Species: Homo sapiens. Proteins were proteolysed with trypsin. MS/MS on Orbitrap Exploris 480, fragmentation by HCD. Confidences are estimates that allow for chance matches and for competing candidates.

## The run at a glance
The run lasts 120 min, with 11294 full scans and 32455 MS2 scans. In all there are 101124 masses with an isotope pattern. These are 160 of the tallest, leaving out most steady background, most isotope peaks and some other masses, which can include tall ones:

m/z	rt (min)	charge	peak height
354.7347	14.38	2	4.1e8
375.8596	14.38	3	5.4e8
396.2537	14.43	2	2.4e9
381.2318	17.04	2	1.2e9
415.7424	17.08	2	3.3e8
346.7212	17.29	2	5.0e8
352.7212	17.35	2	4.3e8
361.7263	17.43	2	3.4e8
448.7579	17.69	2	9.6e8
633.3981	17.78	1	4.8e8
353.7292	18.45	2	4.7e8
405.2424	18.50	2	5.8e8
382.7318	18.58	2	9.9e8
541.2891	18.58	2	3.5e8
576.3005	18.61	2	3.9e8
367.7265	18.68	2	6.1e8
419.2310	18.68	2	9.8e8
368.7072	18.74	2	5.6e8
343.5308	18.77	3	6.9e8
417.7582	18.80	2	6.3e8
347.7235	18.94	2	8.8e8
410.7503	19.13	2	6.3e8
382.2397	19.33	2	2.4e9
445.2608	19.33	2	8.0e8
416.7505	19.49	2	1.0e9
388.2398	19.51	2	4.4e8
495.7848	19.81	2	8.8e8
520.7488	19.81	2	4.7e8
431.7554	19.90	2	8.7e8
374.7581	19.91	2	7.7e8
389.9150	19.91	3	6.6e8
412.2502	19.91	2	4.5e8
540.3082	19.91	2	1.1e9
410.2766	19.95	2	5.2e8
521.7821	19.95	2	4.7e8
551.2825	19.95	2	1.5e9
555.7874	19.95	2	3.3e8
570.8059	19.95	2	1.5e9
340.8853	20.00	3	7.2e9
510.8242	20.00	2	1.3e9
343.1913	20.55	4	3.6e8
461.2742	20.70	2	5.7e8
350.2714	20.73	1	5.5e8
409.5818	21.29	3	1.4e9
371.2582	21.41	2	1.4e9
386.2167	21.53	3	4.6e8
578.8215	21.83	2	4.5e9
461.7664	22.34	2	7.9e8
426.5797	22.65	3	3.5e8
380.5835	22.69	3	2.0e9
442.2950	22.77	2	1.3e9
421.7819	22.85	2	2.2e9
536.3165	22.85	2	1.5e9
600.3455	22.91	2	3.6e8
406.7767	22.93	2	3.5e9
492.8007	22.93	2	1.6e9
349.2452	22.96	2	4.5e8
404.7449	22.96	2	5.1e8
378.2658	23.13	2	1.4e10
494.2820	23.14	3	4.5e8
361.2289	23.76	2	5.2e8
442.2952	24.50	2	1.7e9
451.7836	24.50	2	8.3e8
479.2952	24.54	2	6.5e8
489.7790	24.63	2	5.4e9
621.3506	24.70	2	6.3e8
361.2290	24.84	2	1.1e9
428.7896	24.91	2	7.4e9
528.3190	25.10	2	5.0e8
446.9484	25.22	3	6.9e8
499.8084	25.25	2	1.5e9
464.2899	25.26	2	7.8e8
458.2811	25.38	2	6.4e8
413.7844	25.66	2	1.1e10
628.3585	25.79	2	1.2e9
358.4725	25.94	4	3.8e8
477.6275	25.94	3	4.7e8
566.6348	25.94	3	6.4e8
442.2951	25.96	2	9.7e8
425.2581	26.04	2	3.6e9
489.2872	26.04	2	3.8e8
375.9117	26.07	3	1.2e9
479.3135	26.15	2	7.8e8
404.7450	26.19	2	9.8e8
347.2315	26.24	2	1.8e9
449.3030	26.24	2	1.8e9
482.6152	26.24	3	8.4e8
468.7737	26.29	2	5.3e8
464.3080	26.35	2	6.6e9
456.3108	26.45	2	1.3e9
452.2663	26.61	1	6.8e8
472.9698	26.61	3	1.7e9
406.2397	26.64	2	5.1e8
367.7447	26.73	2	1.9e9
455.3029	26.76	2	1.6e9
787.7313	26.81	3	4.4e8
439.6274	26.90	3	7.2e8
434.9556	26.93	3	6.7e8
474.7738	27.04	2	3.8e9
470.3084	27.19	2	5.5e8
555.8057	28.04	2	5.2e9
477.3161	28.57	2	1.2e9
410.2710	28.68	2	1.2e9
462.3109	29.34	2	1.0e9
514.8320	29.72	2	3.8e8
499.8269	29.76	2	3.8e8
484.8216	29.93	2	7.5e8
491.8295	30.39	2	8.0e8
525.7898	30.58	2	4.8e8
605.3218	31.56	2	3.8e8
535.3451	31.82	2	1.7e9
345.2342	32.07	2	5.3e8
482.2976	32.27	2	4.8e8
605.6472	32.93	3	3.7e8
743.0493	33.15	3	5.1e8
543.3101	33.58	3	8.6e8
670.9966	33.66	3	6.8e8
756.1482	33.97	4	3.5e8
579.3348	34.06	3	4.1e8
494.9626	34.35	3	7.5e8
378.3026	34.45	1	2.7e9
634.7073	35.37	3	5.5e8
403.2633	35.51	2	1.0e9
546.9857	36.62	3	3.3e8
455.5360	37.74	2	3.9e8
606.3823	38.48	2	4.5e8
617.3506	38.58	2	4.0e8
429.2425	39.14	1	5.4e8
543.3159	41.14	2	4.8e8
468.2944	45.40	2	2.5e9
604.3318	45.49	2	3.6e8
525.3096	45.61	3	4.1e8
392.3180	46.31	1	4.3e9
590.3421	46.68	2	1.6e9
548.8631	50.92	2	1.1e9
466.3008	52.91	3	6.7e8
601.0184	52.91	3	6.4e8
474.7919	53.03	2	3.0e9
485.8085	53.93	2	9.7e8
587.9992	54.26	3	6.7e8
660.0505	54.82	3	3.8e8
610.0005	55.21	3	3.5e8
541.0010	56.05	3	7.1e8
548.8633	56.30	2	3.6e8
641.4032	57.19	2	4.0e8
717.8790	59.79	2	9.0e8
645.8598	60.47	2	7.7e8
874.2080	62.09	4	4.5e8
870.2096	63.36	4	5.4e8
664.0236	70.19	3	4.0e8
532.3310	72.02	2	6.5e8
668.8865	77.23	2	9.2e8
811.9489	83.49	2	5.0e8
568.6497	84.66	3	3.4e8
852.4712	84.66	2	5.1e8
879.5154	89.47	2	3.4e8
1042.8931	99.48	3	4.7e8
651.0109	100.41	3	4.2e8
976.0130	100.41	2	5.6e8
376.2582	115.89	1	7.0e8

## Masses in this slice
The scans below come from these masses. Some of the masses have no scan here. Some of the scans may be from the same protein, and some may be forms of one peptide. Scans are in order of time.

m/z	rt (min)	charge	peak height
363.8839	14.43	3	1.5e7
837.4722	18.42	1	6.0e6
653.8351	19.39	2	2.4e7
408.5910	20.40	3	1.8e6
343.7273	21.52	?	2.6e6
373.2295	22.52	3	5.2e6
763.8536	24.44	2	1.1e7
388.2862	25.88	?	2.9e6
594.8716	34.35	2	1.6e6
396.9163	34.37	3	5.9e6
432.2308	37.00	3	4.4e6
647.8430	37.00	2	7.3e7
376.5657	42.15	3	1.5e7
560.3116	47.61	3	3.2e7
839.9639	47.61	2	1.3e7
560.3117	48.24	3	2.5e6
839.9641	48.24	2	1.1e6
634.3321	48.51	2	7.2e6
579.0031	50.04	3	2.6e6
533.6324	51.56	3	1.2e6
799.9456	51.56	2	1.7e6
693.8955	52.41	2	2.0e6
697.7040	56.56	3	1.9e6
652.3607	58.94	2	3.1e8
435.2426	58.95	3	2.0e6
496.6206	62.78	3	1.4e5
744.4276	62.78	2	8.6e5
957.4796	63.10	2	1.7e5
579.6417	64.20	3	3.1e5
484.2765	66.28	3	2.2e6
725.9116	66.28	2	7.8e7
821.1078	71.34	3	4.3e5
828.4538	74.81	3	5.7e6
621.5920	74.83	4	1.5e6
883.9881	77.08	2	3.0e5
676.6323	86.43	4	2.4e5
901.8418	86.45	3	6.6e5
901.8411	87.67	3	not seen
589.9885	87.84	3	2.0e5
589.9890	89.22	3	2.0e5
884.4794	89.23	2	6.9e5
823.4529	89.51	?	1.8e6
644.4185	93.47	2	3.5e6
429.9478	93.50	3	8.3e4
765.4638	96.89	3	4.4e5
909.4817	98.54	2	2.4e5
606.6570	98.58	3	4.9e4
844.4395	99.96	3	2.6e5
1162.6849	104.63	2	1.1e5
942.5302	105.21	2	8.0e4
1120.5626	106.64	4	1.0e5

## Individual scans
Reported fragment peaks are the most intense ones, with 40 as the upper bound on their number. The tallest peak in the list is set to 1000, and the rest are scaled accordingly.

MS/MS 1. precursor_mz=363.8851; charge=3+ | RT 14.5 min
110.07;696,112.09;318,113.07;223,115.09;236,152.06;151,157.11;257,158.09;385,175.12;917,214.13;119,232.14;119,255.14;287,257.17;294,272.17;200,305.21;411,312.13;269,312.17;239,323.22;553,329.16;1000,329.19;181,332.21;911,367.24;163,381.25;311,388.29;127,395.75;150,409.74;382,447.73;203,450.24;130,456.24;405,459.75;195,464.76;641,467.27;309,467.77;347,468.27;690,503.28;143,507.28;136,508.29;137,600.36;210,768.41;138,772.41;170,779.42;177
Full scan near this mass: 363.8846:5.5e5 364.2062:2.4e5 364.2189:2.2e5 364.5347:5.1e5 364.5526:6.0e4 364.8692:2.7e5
Peptide call: RGDK[+304.2071]GPR
ID confidence: 99%
Assignments:
b3	329.16
y1	175.12
cleaved tag	305.21
y1-17	158.09
b5^2+	409.74
Imm-R-17	112.09
y4^2+	381.25
y6^2+	467.27
y2-17	255.14
b3-17	312.13
y1-18	157.11
y3-17	312.17
y2	272.17
y3	329.19
b2	214.13

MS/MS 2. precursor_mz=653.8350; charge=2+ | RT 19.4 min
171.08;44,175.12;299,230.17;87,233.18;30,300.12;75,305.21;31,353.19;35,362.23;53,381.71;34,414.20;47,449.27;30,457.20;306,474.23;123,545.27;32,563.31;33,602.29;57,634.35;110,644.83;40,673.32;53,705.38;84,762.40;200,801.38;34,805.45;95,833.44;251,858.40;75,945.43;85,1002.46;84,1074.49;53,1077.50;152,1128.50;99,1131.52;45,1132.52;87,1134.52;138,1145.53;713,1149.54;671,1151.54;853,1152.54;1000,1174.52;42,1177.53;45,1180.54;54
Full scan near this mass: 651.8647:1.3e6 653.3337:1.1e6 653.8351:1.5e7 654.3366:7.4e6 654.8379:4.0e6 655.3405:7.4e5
Peptide call: [+304.2071]-GSGGAAGAP[+15.9949]GER
ID confidence: 70%
Runners-up: something unlisted (30%)
Assignments:
y4-17	457.20
y1	175.12
b8	833.44
b7	762.40
y4	474.23
b5	634.35
a8	805.45
y11	945.43
b6	705.38
internal P[+15.9949]GE	300.12
y10	858.40
y6	602.29
b1	362.23
y7	673.32
p-18^2+	644.83
y9	801.38
b4	563.31
y5	545.27
cleaved tag	305.21
b2	449.27

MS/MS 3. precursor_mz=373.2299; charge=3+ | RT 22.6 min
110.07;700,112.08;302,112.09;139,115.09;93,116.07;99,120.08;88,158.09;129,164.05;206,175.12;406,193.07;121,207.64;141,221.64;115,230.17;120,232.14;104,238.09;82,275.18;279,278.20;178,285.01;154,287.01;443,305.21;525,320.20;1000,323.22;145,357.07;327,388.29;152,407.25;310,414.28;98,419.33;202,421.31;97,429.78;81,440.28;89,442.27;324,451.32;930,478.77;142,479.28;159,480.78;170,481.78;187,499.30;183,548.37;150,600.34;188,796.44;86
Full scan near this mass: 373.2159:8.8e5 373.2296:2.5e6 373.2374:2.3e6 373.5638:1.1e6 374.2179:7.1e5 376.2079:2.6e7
Peptide call: [+304.2071]-GRTGPLGR
ID confidence: 99%
Assignments:
cleaved tag	305.21
y1	175.12
y4	442.27
y6	600.34
y5	499.30
Imm-R-17	112.09
y1-17	158.09
y4^2+	221.64
y2	232.14

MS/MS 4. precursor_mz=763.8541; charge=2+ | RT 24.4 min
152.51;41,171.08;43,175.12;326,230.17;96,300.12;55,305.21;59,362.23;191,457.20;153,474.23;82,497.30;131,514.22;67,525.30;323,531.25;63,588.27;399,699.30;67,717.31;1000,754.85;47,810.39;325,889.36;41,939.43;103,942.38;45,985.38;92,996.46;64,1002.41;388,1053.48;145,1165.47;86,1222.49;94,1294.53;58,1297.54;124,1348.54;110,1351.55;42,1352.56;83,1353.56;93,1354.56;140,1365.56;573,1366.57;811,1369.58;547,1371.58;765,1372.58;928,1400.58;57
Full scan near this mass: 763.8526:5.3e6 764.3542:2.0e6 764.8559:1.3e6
Peptide call: [+304.2071]-GYP[+15.9949]GDEGGP[+15.9949]GER
ID confidence: 75%
Runners-up: something unlisted (25%)
Assignments:
y7	717.31
y6	588.27
y10	1002.41
y1	175.12
b5	810.39
b2	525.30
b1	362.23
y4-17	457.20
b8	1053.48
a2	497.30
b6	939.43
y10-17	985.38
y11	1165.47
y4	474.23
y5-17	514.22
y7-18	699.30
b7	996.46
y5	531.25
cleaved tag	305.21
internal P[+15.9949]GE	300.12
p-18^2+	754.85
internal P[+15.9949]G	171.08
y9	889.36

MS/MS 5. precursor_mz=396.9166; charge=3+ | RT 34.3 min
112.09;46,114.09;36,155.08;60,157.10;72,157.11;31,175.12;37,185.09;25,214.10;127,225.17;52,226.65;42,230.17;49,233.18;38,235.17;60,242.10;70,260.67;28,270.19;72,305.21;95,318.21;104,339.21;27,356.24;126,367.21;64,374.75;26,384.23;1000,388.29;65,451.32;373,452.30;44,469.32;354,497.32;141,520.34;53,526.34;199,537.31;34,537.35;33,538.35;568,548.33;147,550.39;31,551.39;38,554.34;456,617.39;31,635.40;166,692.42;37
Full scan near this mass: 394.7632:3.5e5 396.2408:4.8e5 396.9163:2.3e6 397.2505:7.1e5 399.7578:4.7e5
Peptide call: RLNIGPSK[+304.2071]
ID confidence: 99%
Assignments:
b3	384.23
y2	538.35
b5	554.34
y1	451.32
a4	469.32
a5	526.34
y3	635.40
b4	497.32
a3	356.24
y3^2+	318.21
cleaved tag	305.21
b2	270.19
internal PS-28	157.10
b3-17	367.21
internal GP	155.08
y2-18	520.34
Imm-R-17	112.09
y4	692.42
b5-17	537.31
y3-18	617.39
y2-18^2+	260.67
internal PS	185.09

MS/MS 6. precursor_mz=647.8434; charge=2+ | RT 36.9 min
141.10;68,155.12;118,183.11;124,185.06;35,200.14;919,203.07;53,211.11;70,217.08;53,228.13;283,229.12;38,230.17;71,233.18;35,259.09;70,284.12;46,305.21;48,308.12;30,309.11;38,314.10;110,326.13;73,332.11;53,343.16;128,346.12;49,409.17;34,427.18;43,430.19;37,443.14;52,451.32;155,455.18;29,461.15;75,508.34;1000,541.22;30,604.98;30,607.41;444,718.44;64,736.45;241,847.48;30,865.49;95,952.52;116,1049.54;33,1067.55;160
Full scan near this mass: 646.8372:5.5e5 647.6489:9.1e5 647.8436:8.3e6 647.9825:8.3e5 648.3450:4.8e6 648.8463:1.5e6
Peptide call: NIDSEEVGK[+304.2071]
ID confidence: 99%
Assignments:
y2	508.34
a2	200.14
y3	607.41
b2	228.13
y4	736.45
y7	1067.55
y1	451.32
b3	343.16
y6	952.52
internal DSE-18	314.10
y5	865.49
internal DSEE	461.15
b3-17	326.13
b2-17	211.11
internal EE	259.09
y4-18	718.44
internal DS	203.07
internal SE	217.08
internal DSE	332.11
internal SEE	346.12
cleaved tag	305.21
internal ID	229.12
b4	430.19
internal DS-18	185.06
y7-18	1049.54
b5-18	541.22
y5-18	847.48

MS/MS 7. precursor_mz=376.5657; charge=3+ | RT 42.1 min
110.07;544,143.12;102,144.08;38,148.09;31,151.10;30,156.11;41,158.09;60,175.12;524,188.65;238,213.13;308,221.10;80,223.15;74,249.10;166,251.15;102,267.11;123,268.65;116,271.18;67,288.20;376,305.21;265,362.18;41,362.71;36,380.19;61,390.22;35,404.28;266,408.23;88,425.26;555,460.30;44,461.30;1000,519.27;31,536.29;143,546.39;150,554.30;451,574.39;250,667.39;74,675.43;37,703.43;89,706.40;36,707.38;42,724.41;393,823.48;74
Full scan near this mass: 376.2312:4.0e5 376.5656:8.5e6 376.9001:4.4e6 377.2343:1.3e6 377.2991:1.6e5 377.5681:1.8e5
Peptide call: [+304.2071]-VGLEHLR
ID confidence: 99%
Assignments:
b2	461.30
y3	425.26
Imm-H	110.07
y1	175.12
y4	554.30
y6	724.41
y2	288.20
y3^2+	213.13
b1	404.28
cleaved tag	305.21
b3	574.39
internal EH-18	249.10
a3	546.39
y4-18	536.29
internal EH	267.11
y4-18^2+	268.65
internal HL	251.15
b4	703.43
y3-17	408.23
y5	667.39
internal HL-28	223.15
y2-17	271.18
internal LEH	380.19
y1-17	158.09
y6-17	707.38
internal LEH-18	362.18
a4	675.43
y6^2+	362.71
y6-18	706.40

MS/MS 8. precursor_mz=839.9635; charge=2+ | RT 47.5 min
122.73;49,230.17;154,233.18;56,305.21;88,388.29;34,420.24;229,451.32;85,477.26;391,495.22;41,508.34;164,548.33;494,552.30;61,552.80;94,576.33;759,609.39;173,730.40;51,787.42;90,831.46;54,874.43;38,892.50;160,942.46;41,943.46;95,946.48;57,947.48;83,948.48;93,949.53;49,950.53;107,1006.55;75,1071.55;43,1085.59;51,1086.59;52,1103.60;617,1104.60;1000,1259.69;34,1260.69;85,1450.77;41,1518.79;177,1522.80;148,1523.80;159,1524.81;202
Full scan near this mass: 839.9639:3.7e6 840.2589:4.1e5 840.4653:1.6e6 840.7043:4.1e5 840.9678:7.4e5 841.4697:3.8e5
Peptide call: [+304.2071]-DGVPGGPGETGK[+304.2071]
ID confidence: 99%
Assignments:
b3	576.33
y9	1103.60
a3	548.33
b2	477.26
b1	420.24
y3	609.39
y2	508.34
y6	892.50
b6	787.42
cleaved tag	305.21
y1	451.32
y8	1006.55
y9^2+	552.30
y9-18 M+1	1086.59
b5	730.40
y9-18	1085.59
y7	949.53
internal PGGPGE	495.22
y11	1259.69

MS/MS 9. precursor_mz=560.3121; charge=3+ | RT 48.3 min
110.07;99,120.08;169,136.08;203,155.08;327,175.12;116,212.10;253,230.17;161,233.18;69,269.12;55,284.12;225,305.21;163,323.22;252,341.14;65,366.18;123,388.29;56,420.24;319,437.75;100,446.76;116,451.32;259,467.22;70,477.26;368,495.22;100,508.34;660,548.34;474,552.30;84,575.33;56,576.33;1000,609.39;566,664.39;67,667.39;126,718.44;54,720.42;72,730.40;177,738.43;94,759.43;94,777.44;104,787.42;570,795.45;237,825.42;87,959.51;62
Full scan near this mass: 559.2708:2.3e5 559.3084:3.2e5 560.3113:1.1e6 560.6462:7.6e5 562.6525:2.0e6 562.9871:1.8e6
Same neutral mass as scan 8, at another charge. The peaks in common include that scan's b2, b3, b5, b6, y1, y2, y3 and y9^2+.
Peptide call: [+304.2071]-DGVPGGPGETGK[+304.2071]
ID confidence: 99%
Assignments:
b3	576.33
y2	508.34
b6	787.42
y3	609.39
a3	548.34
b2	477.26
internal PG	155.08
b1	420.24
y1	451.32
internal PGG	212.10
y5	795.45
internal PGE	284.12
b5	730.40
cleaved tag	305.21
internal PGGPG	366.18
y6^2+	446.76
y5-18	777.44
internal PGGPGE	495.22
y6-18^2+	437.75
y4	738.43
a6	759.43
y9^2+	552.30
y4-18	720.42
internal GPGE	341.14
internal GGPG	269.12

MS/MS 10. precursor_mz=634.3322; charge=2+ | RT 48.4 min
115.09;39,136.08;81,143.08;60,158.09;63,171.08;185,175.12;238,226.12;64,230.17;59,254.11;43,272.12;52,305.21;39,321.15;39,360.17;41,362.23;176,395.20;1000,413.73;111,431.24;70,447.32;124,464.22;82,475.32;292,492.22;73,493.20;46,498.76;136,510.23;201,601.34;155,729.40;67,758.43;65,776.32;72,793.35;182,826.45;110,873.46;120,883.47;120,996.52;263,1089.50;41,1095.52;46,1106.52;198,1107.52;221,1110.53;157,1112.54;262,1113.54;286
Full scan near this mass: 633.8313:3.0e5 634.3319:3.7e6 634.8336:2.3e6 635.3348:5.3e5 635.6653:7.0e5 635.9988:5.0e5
Peptide call: [+304.2071]-GIPGEDGYR
ID confidence: 99%
Assignments:
y3	395.20
b2	475.32
y1	175.12
y4	510.23
y7	793.35
b1	362.23
a2	447.32
b6	873.46
Imm-Y	136.08
y4-18	492.22
y7-17	776.32
b5	758.43
y1-17	158.09
y4-17	493.20
y2-17	321.15
cleaved tag	305.21

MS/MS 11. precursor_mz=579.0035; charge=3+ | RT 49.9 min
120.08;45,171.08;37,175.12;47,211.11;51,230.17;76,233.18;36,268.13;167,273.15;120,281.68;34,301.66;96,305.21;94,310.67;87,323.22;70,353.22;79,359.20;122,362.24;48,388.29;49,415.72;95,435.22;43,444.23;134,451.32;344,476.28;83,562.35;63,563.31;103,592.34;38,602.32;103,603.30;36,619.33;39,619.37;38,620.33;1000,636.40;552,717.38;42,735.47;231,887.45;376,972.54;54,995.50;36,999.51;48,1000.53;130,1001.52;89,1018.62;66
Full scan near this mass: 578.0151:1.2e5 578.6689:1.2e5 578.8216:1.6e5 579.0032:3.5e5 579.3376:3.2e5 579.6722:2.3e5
Peptide call: [+304.2071]-GNSGPP[+15.9949]GIVGQK[+304.2071]
ID confidence: 75%
Runners-up: something unlisted (25%)
Assignments:
b4	620.33
y3	636.40
b7	887.45
y1	451.32
y4	735.47
internal GPP[+15.9949]	268.13
b8	1000.53
b3	563.31
b4-18	602.32
cleaved tag	305.21
b2	476.28
y7	1018.62
y2-17	562.35
a8	972.54
internal PP[+15.9949]	211.11
b1	362.24
b5	717.38
a4	592.34
y3-17	619.37
internal P[+15.9949]G	171.08
b4-17	603.30
y2-17^2+	281.68

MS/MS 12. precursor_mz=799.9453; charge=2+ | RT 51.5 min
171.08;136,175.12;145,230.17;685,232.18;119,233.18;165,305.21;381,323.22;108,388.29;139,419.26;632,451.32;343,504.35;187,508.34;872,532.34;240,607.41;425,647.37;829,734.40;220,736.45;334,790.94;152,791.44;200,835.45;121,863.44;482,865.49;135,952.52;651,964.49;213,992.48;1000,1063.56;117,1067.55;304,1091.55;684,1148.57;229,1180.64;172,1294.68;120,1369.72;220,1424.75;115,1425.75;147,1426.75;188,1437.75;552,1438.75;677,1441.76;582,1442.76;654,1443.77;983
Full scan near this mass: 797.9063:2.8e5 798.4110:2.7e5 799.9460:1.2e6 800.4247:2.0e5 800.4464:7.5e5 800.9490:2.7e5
Relative to scan 6, the neutral mass is about 304.20 Da heavier. The peaks in common include that scan's y1, y2, y3, y4, y5, y6 and y7. Moved by the same mass: that scan's b2 to 532.34, b3 to 647.37, b4 to 734.40.
Peptide call: [+304.2071]-NIDSEEVGK[+304.2071]
ID confidence: 99%
Assignments:
b6	992.48
y2	508.34
b3	647.37
b7	1091.55
y6	952.52
b1	419.26
b5	863.44
y3	607.41
cleaved tag	305.21
y1	451.32
y4	736.45
y7	1067.55
b2	532.34
b8	1148.57
b4	734.40
a6	964.49
p-17^2+	791.44
a2	504.35
y8	1180.64
p-18^2+	790.94
y5	865.49
a5	835.45
a7	1063.56

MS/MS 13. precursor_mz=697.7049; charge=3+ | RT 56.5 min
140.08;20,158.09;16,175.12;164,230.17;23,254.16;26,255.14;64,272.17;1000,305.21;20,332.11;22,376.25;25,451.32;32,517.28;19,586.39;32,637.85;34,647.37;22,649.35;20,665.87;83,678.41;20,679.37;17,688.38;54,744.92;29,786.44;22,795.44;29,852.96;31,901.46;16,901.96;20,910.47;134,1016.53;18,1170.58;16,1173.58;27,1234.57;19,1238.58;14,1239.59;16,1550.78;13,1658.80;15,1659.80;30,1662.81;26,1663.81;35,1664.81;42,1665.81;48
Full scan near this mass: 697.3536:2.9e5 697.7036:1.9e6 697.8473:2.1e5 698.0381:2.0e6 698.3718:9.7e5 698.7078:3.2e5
Peptide call: [+304.2071]-NIDRTELQTITN[+0.9840]DPR
ID confidence: 98%
Assignments:
y2	272.17
y1	175.12
b13^2+	910.47
y2-17	255.14
b9^2+	688.38
b8^2+	637.85
b12^2+	852.96
b11^2+	795.44
b10^2+	744.92
y2-18	254.16
b3	647.37
b4-17	786.44
internal TN[+0.9840]D	332.11
cleaved tag	305.21
b13-17^2+	901.96
b6^2+	517.28
b6-17	1016.53
b9-18^2+	679.37
y1-17	158.09
b13-18^2+	901.46

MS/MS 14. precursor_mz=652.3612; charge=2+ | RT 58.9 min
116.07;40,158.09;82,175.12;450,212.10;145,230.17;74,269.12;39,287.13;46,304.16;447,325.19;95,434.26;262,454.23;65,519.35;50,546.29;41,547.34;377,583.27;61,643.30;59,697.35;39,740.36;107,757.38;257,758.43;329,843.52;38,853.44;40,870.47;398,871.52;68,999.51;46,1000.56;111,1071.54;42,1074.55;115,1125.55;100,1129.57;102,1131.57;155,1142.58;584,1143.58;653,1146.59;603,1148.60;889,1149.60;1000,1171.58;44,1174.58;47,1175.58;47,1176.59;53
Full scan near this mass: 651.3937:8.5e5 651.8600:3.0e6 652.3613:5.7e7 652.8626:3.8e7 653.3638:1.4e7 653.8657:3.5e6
Peptide call: [+304.2071]-ELPNIEER
ID confidence: 99%
Assignments:
y1	175.12
y2	304.16
y7	870.47
b2	547.34
b4	758.43
b1	434.26
y6	757.38
b6	1000.56
y6-17	740.36
internal LPN	325.19
y1-17	158.09
b5	871.52
internal PNIE	454.23
internal PNIEE	583.27
y5-17	643.30
a2	519.35
y2-17	287.13
y4	546.29
y7-17	853.44
a5	843.52

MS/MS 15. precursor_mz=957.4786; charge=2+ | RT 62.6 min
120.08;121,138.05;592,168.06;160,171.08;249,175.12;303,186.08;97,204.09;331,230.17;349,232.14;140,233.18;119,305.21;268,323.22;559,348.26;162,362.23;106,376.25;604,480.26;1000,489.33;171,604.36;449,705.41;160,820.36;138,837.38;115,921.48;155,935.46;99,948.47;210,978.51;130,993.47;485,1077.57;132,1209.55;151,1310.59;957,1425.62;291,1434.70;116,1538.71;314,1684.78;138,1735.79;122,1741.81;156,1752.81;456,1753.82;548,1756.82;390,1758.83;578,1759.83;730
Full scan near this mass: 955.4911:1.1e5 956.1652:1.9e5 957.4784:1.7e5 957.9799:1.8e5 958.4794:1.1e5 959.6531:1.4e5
Peptide call: [+304.2071]-ALDTSEGVNQDTFGR
ID confidence: 99%
Assignments:
y4	480.26
y12	1310.59
b1	376.25
y9	993.47
b3	604.36
y14	1538.71
y1	175.12
y13	1425.62
cleaved tag	305.21
p-18^2+	948.47
b2	489.33
a1	348.26
b4	705.41
b6	921.48
y11	1209.55
y2	232.14
y7-17	820.36
b8	1077.57
b7	978.51
Imm-F	120.08
b11	1434.70
y7	837.38

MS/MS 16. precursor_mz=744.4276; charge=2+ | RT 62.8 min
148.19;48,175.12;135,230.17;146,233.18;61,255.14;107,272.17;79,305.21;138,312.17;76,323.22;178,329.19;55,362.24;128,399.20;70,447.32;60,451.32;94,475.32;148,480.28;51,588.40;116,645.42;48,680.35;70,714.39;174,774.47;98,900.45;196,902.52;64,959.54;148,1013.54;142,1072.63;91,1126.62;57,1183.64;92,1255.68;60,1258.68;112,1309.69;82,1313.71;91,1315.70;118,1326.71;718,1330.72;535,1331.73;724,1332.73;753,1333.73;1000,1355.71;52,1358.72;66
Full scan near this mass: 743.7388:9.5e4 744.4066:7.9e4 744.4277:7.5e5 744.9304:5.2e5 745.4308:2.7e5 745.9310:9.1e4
Peptide call: [+304.2071]-GLIGEQGISGPR
ID confidence: 99%
Assignments:
y9	900.45
y7	714.39
b7	959.54
b2	475.32
y10	1013.54
cleaved tag	305.21
y1	175.12
b1	362.24
b3	588.40
y2-17	255.14
b5	774.47
b8	1072.63
y2	272.17
y3-17	312.17
y4-17	399.20
b6	902.52
a2	447.32
y11	1126.62
y3	329.19
b4	645.42

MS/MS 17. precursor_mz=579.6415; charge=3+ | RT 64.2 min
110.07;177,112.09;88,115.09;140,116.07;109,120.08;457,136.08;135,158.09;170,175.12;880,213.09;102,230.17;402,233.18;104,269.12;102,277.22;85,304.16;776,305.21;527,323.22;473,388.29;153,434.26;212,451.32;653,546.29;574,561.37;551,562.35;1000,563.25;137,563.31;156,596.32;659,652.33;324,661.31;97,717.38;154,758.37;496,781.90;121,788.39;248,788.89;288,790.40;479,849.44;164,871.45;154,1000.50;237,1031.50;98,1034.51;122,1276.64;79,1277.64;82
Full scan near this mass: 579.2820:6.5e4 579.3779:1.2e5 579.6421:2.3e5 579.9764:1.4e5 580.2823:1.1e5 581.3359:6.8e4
Relative to scan 14, the neutral mass is about 433.19 Da heavier. Recurring here: that scan's b1, y1, y2 and y4.
Peptide call: [+304.2071]-EFRELPN[+0.9840]IEER
ID confidence: 99%
Assignments:
y1	175.12
y2	304.16
b7^2+	596.32
y4	546.29
cleaved tag	305.21
y6	758.37
Imm-F	120.08
y10^2+	652.33
y8	1000.50
b1	434.26
y1-17	158.09
b4-17	849.44
b2-18	563.31
b9^2+	717.38
y7	871.45
b10^2+	781.90
internal PN[+0.9840]	213.09
y5	661.31
Imm-R-17	112.09

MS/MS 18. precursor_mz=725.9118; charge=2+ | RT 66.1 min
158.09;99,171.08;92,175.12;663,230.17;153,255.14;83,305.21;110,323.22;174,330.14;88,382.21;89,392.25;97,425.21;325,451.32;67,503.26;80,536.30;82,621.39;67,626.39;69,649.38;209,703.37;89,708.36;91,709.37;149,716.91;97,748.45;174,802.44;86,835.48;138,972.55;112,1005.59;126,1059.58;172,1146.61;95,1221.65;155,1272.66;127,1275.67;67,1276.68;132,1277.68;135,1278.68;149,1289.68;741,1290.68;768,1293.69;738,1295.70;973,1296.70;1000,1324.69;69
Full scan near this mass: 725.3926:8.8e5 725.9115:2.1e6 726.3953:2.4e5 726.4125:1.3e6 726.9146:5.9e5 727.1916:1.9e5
Peptide call: [+304.2071]-SSGIVSLGVGDR
ID confidence: 99%
Assignments:
y1	175.12
b4	649.38
b5	748.45
y11	1059.58
b6	835.48
b8	1005.59
y10	972.55
cleaved tag	305.21
y1-17	158.09
p-18^2+	716.91
b1	392.25
y7	703.37
y3-17	330.14
y8	802.44
b3	536.30
y5	503.26
a4	621.39

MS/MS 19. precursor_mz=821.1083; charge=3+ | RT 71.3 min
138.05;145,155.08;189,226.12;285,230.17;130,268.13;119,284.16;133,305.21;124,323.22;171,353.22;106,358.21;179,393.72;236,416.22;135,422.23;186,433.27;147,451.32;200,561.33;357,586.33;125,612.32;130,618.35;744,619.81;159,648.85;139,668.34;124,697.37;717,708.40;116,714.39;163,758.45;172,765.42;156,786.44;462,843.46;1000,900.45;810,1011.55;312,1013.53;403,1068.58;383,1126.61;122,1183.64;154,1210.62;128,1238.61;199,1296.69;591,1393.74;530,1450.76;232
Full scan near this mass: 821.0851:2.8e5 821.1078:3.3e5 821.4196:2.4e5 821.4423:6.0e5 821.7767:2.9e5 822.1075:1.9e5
Compared with scan 16, this peptide measures about 973.46 Da heavier. Shared peaks include that scan's y7, y9, y10 and y11.
Peptide call: [+304.2071]-GAQGPAGPAGPP[+15.9949]GLIGEQGISGPR
ID confidence: 90%
Assignments:
b7	843.46
y9	900.45
b4	618.35
y14^2+	697.37
y13	1296.69
y14	1393.74
b6	786.44
y10	1013.53
b10	1068.58
b3	561.33
b9	1011.55
internal GPA	226.12
y15	1450.76
internal GP	155.08
a6	758.45
y7	714.39
y12	1183.64
b2	433.27
y13^2+	648.85
y4	416.22
internal P[+15.9949]GL	284.16
y6	586.33
cleaved tag	305.21
y11	1126.61
internal GPP[+15.9949]	268.13

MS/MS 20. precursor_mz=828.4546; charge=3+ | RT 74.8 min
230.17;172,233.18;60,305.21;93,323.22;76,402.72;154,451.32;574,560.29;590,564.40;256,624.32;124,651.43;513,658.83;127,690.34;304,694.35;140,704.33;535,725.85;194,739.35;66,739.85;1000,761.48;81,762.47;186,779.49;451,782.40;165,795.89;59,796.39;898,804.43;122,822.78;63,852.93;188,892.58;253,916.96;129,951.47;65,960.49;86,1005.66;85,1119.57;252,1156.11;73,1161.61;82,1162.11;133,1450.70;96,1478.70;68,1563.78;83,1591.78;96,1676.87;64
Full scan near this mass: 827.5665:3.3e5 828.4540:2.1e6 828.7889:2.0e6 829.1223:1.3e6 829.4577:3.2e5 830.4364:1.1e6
Peptide call: [+304.2071]-GNRGDSIDQC[+57.0215]ALIQSIK[+304.2071]
ID confidence: 99%
Assignments:
b11^2+	739.85
b12^2+	796.39
b8^2+	560.29
y1	451.32
b10^2+	704.33
y3	651.43
y4	779.49
y2	564.40
y5	892.58
b8	1119.57
b13^2+	852.93
y4-17	762.47
b5^2+	402.72
b14^2+	916.96
b9^2+	624.32
b5	804.43
b12	1591.78
a11	1450.70
cleaved tag	305.21
b15^2+	960.49
y6	1005.66
a12	1563.78
y4-18	761.48
b11	1478.70
b15-18^2+	951.47
p-17^3+	822.78

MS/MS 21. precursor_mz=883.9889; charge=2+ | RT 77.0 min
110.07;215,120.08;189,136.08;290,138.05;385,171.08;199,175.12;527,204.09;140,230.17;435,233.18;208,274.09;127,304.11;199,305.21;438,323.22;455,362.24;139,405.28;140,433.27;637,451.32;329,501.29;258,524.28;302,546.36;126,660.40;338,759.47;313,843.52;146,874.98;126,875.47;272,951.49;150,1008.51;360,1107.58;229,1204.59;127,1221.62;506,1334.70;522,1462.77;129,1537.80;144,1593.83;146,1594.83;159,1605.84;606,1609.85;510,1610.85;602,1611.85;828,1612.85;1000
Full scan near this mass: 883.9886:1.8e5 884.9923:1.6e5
Peptide call: [+304.2071]-QINVGNALEYVSR
ID confidence: 99%
Assignments:
b1	433.27
y1	175.12
y12	1334.70
y11	1221.62
cleaved tag	305.21
y9	1008.51
b3	660.40
b4	759.47
y4	524.28
Imm-Y	136.08
p-17^2+	875.47
y10	1107.58
y8	951.49
a1	405.28
y11-17	1204.59
p-18^2+	874.98
b2	546.36

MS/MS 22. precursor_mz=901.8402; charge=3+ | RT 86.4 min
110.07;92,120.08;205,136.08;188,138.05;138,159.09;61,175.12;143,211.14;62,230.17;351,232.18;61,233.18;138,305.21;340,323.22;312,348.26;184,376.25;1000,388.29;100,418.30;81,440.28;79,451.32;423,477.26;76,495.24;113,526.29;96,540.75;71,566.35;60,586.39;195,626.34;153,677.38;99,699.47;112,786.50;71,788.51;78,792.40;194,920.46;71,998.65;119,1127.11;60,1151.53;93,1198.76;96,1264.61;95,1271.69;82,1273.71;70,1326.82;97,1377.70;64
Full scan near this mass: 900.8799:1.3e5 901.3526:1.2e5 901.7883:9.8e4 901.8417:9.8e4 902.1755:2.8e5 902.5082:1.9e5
Peptide call: [+304.2071]-GDSIDQC[+57.0215]ALIQSIK[+304.2071]DK[+304.2071]
ID confidence: 99%
Assignments:
y1	451.32
cleaved tag	305.21
b5	792.40
y3	998.65
b4	677.38
y6	1326.82
y5	1198.76
b9	1264.61
b8	1151.53
b2	477.26
b6	920.46
b10	1377.70
y2	566.35
b15^2+	1127.11

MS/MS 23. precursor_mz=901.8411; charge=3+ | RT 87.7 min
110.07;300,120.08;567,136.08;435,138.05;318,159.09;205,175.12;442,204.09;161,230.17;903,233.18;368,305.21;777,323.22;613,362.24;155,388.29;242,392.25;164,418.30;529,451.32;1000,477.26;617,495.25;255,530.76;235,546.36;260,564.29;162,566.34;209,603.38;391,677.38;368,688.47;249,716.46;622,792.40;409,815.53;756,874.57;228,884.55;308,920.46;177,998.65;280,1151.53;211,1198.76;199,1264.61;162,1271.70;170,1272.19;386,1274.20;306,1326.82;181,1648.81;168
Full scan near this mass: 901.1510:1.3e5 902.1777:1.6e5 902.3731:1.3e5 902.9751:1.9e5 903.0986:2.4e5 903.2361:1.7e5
The same precursor as scan 22. The peaks in common include that scan's b6, b8, b9, y1, y2, y3, y5 and y6.
Peptide call: [+304.2071]-GDSIDQC[+57.0215]ALIQSIK[+304.2071]DK[+304.2071]
ID confidence: 99%
Assignments:
y1	451.32
cleaved tag	305.21
b2	477.26
b5	792.40
b4	677.38
y3	998.65
b8	1151.53
y2	566.34
y5	1198.76
y6	1326.82
b6	920.46
b3	564.29
b9	1264.61
b1	362.24

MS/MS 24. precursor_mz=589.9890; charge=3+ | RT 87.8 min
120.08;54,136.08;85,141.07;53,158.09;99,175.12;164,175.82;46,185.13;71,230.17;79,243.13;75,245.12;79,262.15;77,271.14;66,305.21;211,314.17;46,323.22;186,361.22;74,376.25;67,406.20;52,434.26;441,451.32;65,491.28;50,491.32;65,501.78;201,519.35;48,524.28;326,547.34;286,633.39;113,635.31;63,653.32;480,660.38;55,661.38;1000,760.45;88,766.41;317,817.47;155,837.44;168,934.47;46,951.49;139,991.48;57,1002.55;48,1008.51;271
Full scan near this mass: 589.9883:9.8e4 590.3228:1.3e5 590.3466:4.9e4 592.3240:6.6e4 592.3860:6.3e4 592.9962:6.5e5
Against scan 21, this peptide measures about 0.98 Da heavier. The peaks in common include scan 21's y1, y4, y8 and y9. Shifted by that mass: that scan's b1 to 434.26, b2 to 547.34, b3 to 661.38, b4 to 760.45.
Peptide call: [+304.2071]-Q[+0.9840]INVGNALEYVSR
ID confidence: 99%
Assignments:
b3	661.38
y5	653.32
b1	434.26
y4	524.28
y6	766.41
b2	547.34
y9	1008.51
cleaved tag	305.21
y7	837.44
y1	175.12
b5	817.47
y8	951.49
a3	633.39
y1-17	158.09
b4	760.45
Imm-Y	136.08
y2-17	245.12
y2	262.15
internal LE	243.13
y3	361.22
internal AL	185.13
internal NVG	271.14
y5-18	635.31
y9-17	991.48
internal LEY	406.20
a2	519.35
b7	1002.55
internal ALE	314.17
y8-17	934.47

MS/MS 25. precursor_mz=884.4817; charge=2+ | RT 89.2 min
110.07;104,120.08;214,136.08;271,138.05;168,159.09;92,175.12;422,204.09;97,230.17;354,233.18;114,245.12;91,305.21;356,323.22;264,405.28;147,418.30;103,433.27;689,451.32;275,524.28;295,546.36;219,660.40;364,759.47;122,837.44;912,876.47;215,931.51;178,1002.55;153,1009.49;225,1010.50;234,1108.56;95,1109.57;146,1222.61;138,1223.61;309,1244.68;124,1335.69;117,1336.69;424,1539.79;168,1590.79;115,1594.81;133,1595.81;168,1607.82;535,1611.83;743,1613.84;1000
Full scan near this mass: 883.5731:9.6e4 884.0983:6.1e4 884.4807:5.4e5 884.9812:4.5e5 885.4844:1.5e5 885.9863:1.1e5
Same neutral mass as scan 24, at another charge. A modification may sit on another residue here, which would move the fragments between the two sites. The peaks in common include that scan's b7, y1, y4 and y7.
Peptide call: [+304.2071]-QINVGN[+0.9840]ALEYVSR
ID confidence: 99%
Assignments:
y7	837.44
b1	433.27
y1	175.12
b3	660.40
cleaved tag	305.21
y4	524.28
Imm-Y	136.08
y9 M+1	1010.50
y9	1009.49
b2	546.36
b6	931.51
b7	1002.55
a1	405.28
y11	1222.61
b9	1244.68
b4	759.47
y12	1335.69
y10	1108.56
y2-17	245.12

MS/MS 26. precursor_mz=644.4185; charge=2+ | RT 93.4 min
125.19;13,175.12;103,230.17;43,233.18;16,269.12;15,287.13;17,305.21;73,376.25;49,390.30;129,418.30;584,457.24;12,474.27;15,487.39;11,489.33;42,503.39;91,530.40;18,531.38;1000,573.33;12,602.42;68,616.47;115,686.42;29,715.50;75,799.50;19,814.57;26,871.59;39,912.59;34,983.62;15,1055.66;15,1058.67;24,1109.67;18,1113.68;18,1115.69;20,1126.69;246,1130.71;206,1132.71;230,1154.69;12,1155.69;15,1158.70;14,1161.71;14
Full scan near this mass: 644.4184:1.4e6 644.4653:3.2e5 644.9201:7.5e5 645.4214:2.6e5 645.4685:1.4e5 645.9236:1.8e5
Peptide call: [+304.2071]-ALILVGLER
ID confidence: 99%
Assignments:
y1	175.12
b4	715.50
cleaved tag	305.21
b3	602.42
b1	376.25
b2	489.33
b6	871.59
y8	912.59
y6	686.42
b5	814.57
y7	799.50
y2-17	287.13
y4	474.27
y4-17	457.24
y5	573.33

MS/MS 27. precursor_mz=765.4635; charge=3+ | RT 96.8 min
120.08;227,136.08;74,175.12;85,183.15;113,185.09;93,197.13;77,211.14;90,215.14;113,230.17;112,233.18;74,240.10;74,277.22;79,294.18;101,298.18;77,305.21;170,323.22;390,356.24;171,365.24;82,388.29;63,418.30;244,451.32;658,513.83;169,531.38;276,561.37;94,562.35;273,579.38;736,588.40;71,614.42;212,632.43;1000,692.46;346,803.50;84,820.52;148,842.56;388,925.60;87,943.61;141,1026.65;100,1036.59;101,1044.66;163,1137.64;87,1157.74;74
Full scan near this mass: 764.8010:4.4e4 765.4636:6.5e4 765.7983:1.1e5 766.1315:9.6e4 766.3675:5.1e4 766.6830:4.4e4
Peptide call: [+304.2071]-LLTPITTLTSEQIQK[+304.2071]
ID confidence: 99%
Assignments:
b3	632.43
y2	579.38
y1	451.32
b5	842.56
y3	692.46
b2	531.38
y2-17	562.35
b1	418.30
b3-18	614.42
cleaved tag	305.21
b7	1044.66
y4	820.52
b6	943.61
internal LT	215.14
internal PI-28	183.15
y6	1036.59
b7-18	1026.65
y2-18	561.37
internal PI	211.14
b6-18	925.60
y7	1137.64
y4-17	803.50
internal LT-18	197.13
b8	1157.74

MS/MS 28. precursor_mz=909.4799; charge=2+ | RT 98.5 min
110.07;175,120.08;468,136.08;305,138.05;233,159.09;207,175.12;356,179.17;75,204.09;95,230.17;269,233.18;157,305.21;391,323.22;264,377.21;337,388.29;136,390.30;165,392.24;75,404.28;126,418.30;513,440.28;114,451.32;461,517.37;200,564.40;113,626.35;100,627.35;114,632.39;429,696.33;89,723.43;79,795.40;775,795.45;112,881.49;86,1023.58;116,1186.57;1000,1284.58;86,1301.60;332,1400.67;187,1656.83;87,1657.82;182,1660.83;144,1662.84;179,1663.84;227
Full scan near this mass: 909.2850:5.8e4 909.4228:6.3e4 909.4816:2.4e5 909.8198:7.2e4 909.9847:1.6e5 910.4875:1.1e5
Peptide call: [+304.2071]-LVDYLDVGFDTTR
ID confidence: 99%
Assignments:
y10	1186.57
y7	795.40
b1	418.30
Imm-F	120.08
b3	632.39
cleaved tag	305.21
y1	175.12
y3	377.21
y11	1301.60
Imm-Y	136.08
b2	517.37
y12	1400.67
a1	390.30
b6	1023.58
b4	795.45
y6	696.33
y11-17	1284.58

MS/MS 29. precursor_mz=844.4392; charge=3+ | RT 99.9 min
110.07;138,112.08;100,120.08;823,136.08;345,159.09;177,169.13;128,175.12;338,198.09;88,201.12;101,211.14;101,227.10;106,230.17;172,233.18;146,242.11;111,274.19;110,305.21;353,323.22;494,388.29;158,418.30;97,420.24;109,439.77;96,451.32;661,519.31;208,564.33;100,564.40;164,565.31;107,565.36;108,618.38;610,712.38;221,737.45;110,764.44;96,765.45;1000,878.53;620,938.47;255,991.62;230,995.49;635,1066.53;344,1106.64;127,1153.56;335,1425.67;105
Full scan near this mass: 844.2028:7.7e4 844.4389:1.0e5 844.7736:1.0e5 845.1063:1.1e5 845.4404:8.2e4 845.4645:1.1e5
Peptide call: [+304.2071]-DVVFLIDGSQSAGPEFQYVR
ID confidence: 99%
Assignments:
b4	765.45
Imm-F	120.08
y8	995.49
b5	878.53
b3	618.38
cleaved tag	305.21
Imm-Y	136.08
y9	1066.53
y1	175.12
y10	1153.56
y7	938.47
b6	991.62
y5	712.38
b2	519.31
b7	1106.64
a4	737.45
y2	274.19
b1	420.24
y4	565.31
internal PE	227.10
y13	1425.67

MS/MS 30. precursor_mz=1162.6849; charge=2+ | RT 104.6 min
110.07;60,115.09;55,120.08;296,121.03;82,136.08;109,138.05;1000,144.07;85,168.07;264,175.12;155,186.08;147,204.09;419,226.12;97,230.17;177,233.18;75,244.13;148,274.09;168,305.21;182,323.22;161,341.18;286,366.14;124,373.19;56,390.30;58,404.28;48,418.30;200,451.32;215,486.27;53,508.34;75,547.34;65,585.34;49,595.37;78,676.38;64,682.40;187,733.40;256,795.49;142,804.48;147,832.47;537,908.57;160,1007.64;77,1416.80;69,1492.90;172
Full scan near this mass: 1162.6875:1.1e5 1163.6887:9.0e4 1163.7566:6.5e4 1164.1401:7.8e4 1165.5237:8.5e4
Peptide call: [+304.2071]-IEEGVPQFLVLISSGK[+304.2071]
ID confidence: 99%
Assignments:
b5	832.47
Imm-F	120.08
b4	733.40
y1	451.32
b1	418.30
y4	682.40
cleaved tag	305.21
y11	1492.90
y6	908.57
a5	804.48
y5	795.49
y3	595.37
y7	1007.64
y2	508.34
b10	1416.80
b2	547.34
b3	676.38
a1	390.30
internal PQF	373.19
internal PQFL	486.27
internal PQFLV	585.34

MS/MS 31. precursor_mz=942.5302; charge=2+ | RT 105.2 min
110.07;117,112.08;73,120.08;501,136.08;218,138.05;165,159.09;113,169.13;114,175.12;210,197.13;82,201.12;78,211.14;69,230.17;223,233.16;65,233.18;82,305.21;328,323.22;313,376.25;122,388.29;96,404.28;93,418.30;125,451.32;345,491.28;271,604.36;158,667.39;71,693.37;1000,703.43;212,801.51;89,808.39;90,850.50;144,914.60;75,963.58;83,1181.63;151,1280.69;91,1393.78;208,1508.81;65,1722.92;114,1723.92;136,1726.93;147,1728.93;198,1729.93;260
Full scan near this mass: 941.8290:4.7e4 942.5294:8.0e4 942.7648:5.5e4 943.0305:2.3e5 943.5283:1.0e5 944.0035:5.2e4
Peptide call: [+304.2071]-ADIVFLLDGSINFR
ID confidence: 99%
Assignments:
y6	693.37
Imm-F	120.08
cleaved tag	305.21
b2	491.28
b4	703.43
y1	175.12
y12	1393.78
b3	604.36
y10	1181.63
b5	850.50
b1	376.25
y11	1280.69
y7	808.39
b6	963.58
internal SI	201.12
y13	1508.81

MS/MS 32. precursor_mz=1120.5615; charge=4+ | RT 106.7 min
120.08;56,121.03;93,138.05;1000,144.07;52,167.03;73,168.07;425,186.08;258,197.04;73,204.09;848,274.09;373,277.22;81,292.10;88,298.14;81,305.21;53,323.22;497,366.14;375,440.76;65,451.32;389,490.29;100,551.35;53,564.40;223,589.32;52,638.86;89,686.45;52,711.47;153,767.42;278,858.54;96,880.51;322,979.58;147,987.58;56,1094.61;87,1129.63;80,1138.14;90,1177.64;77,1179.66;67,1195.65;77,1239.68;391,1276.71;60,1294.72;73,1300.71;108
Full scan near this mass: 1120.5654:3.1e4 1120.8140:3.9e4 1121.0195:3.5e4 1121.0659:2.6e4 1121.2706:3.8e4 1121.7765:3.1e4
Peptide call: [+304.2071]-FVSEIVDTVYEDGDSIQVGLVQYN[+0.9840]SDPTDEFFLK[+304.2071] at M+1
ID confidence: 70%
Runners-up: [+304.2071]-FVSEIVDTVYEDGDSIQ[+0.9840]VGLVQYNSDPTDEFFLK[+304.2071] at M+1 (15%)
Assignments for the leading candidate:
y1	451.32
b5	880.51
b4	767.42
y2	564.40
y3	711.47
b6	979.58
y8	1300.71
y4	858.54
b7	1094.61
b8-18	1177.64
b8	1195.65
b9	1294.72
b9-18	1276.71
Imm-F	120.08
y5	987.58
b2	551.35
cleaved tag	305.21

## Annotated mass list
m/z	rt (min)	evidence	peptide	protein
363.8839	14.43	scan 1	RGDK[+304.2071]GPR	COL6A3
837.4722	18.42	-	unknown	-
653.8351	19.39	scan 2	[+304.2071]-GSGGAAGAP[+15.9949]GER (uncertain)	COL6A3, if the peptide is right
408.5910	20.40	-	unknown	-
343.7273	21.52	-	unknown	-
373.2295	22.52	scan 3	[+304.2071]-GRTGPLGR	COL6A3
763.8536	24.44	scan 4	[+304.2071]-GYP[+15.9949]GDEGGP[+15.9949]GER (uncertain)	COL6A3, if the peptide is right
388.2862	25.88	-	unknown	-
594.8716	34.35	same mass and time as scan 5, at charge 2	RLNIGPSK[+304.2071]	COL6A3
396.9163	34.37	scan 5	RLNIGPSK[+304.2071]	COL6A3
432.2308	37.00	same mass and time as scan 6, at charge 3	NIDSEEVGK[+304.2071]	COL6A3
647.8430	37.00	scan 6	NIDSEEVGK[+304.2071]	COL6A3
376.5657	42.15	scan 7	[+304.2071]-VGLEHLR	COL6A3
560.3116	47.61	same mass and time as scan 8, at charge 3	[+304.2071]-DGVPGGPGETGK[+304.2071]	COL6A3
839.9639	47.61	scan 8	[+304.2071]-DGVPGGPGETGK[+304.2071]	COL6A3
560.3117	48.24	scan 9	[+304.2071]-DGVPGGPGETGK[+304.2071]	COL6A3
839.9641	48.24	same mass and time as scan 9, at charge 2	[+304.2071]-DGVPGGPGETGK[+304.2071]	COL6A3
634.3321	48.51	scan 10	[+304.2071]-GIPGEDGYR	COL6A3
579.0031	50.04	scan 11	[+304.2071]-GNSGPP[+15.9949]GIVGQK[+304.2071] (uncertain)	COL6A3, if the peptide is right
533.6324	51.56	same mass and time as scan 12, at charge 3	[+304.2071]-NIDSEEVGK[+304.2071]	COL6A3
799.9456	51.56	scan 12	[+304.2071]-NIDSEEVGK[+304.2071]	COL6A3
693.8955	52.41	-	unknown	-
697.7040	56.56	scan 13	[+304.2071]-NIDRTELQTITN[+0.9840]DPR	COL6A3
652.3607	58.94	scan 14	[+304.2071]-ELPNIEER	COL6A3
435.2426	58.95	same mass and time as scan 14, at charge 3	[+304.2071]-ELPNIEER	COL6A3
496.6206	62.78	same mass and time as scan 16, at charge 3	[+304.2071]-GLIGEQGISGPR	COL6A3
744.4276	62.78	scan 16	[+304.2071]-GLIGEQGISGPR	COL6A3
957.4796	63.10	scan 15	[+304.2071]-ALDTSEGVNQDTFGR	COL6A3
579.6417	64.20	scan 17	[+304.2071]-EFRELPN[+0.9840]IEER	COL6A3
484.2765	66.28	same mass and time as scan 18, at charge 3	[+304.2071]-SSGIVSLGVGDR	COL6A3
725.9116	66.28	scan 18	[+304.2071]-SSGIVSLGVGDR	COL6A3
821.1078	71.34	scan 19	[+304.2071]-GAQGPAGPAGPP[+15.9949]GLIGEQGISGPR	COL6A3
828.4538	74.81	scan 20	[+304.2071]-GNRGDSIDQC[+57.0215]ALIQSIK[+304.2071]	COL6A3
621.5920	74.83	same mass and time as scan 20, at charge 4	[+304.2071]-GNRGDSIDQC[+57.0215]ALIQSIK[+304.2071]	COL6A3
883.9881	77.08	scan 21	[+304.2071]-QINVGNALEYVSR	COL6A3
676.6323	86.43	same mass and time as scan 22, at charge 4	[+304.2071]-GDSIDQC[+57.0215]ALIQSIK[+304.2071]DK[+304.2071]	COL6A3
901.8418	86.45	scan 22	[+304.2071]-GDSIDQC[+57.0215]ALIQSIK[+304.2071]DK[+304.2071]	COL6A3
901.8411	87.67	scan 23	[+304.2071]-GDSIDQC[+57.0215]ALIQSIK[+304.2071]DK[+304.2071]	COL6A3
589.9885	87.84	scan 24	[+304.2071]-Q[+0.9840]INVGNALEYVSR	COL6A3
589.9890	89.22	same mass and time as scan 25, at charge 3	[+304.2071]-QINVGN[+0.9840]ALEYVSR	COL6A3
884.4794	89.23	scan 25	[+304.2071]-QINVGN[+0.9840]ALEYVSR	COL6A3
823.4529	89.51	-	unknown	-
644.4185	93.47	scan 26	[+304.2071]-ALILVGLER	COL6A3
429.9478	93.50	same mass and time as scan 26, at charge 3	[+304.2071]-ALILVGLER	COL6A3
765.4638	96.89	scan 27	[+304.2071]-LLTPITTLTSEQIQK[+304.2071]	COL6A3
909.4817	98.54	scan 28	[+304.2071]-LVDYLDVGFDTTR	COL6A3
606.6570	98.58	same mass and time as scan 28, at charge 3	[+304.2071]-LVDYLDVGFDTTR	COL6A3
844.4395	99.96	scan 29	[+304.2071]-DVVFLIDGSQSAGPEFQYVR	COL6A3
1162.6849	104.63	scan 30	[+304.2071]-IEEGVPQFLVLISSGK[+304.2071]	COL6A3
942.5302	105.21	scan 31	[+304.2071]-ADIVFLLDGSINFR	COL6A3
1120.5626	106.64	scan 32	[+304.2071]-FVSEIVDTVYEDGDSIQVGLVQYN[+0.9840]SDPTDEFFLK[+304.2071] at M+1 (uncertain)	COL6A3

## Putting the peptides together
- Scans 1, 3, 5, 6, 7, 8, 9, 10, 12, 13, 14, 15, 16, 17, 18, 19, 20, 21, 22, 23, 24, 25, 26, 27, 28, 29, 30, 31 and 32: 24 peptides of Collagen alpha-3(VI) chain (COL6A3, P12111). These scans cover residues 1233-1252, 1258-1270, 1309-1321, 1332-1347, 1404-1418, 1465-1472, 1565-1591, 1598-1608, 1638-1651, 1661-1694, 1721-1727, 1780-1788, 1976-1984, 2053-2061, 2136-2142, 2185-2196, 2228-2251, 2264-2271, 2368-2386 and 2406-2420 of its 3177 residues. Scans 2, 4 and 11 may belong here too.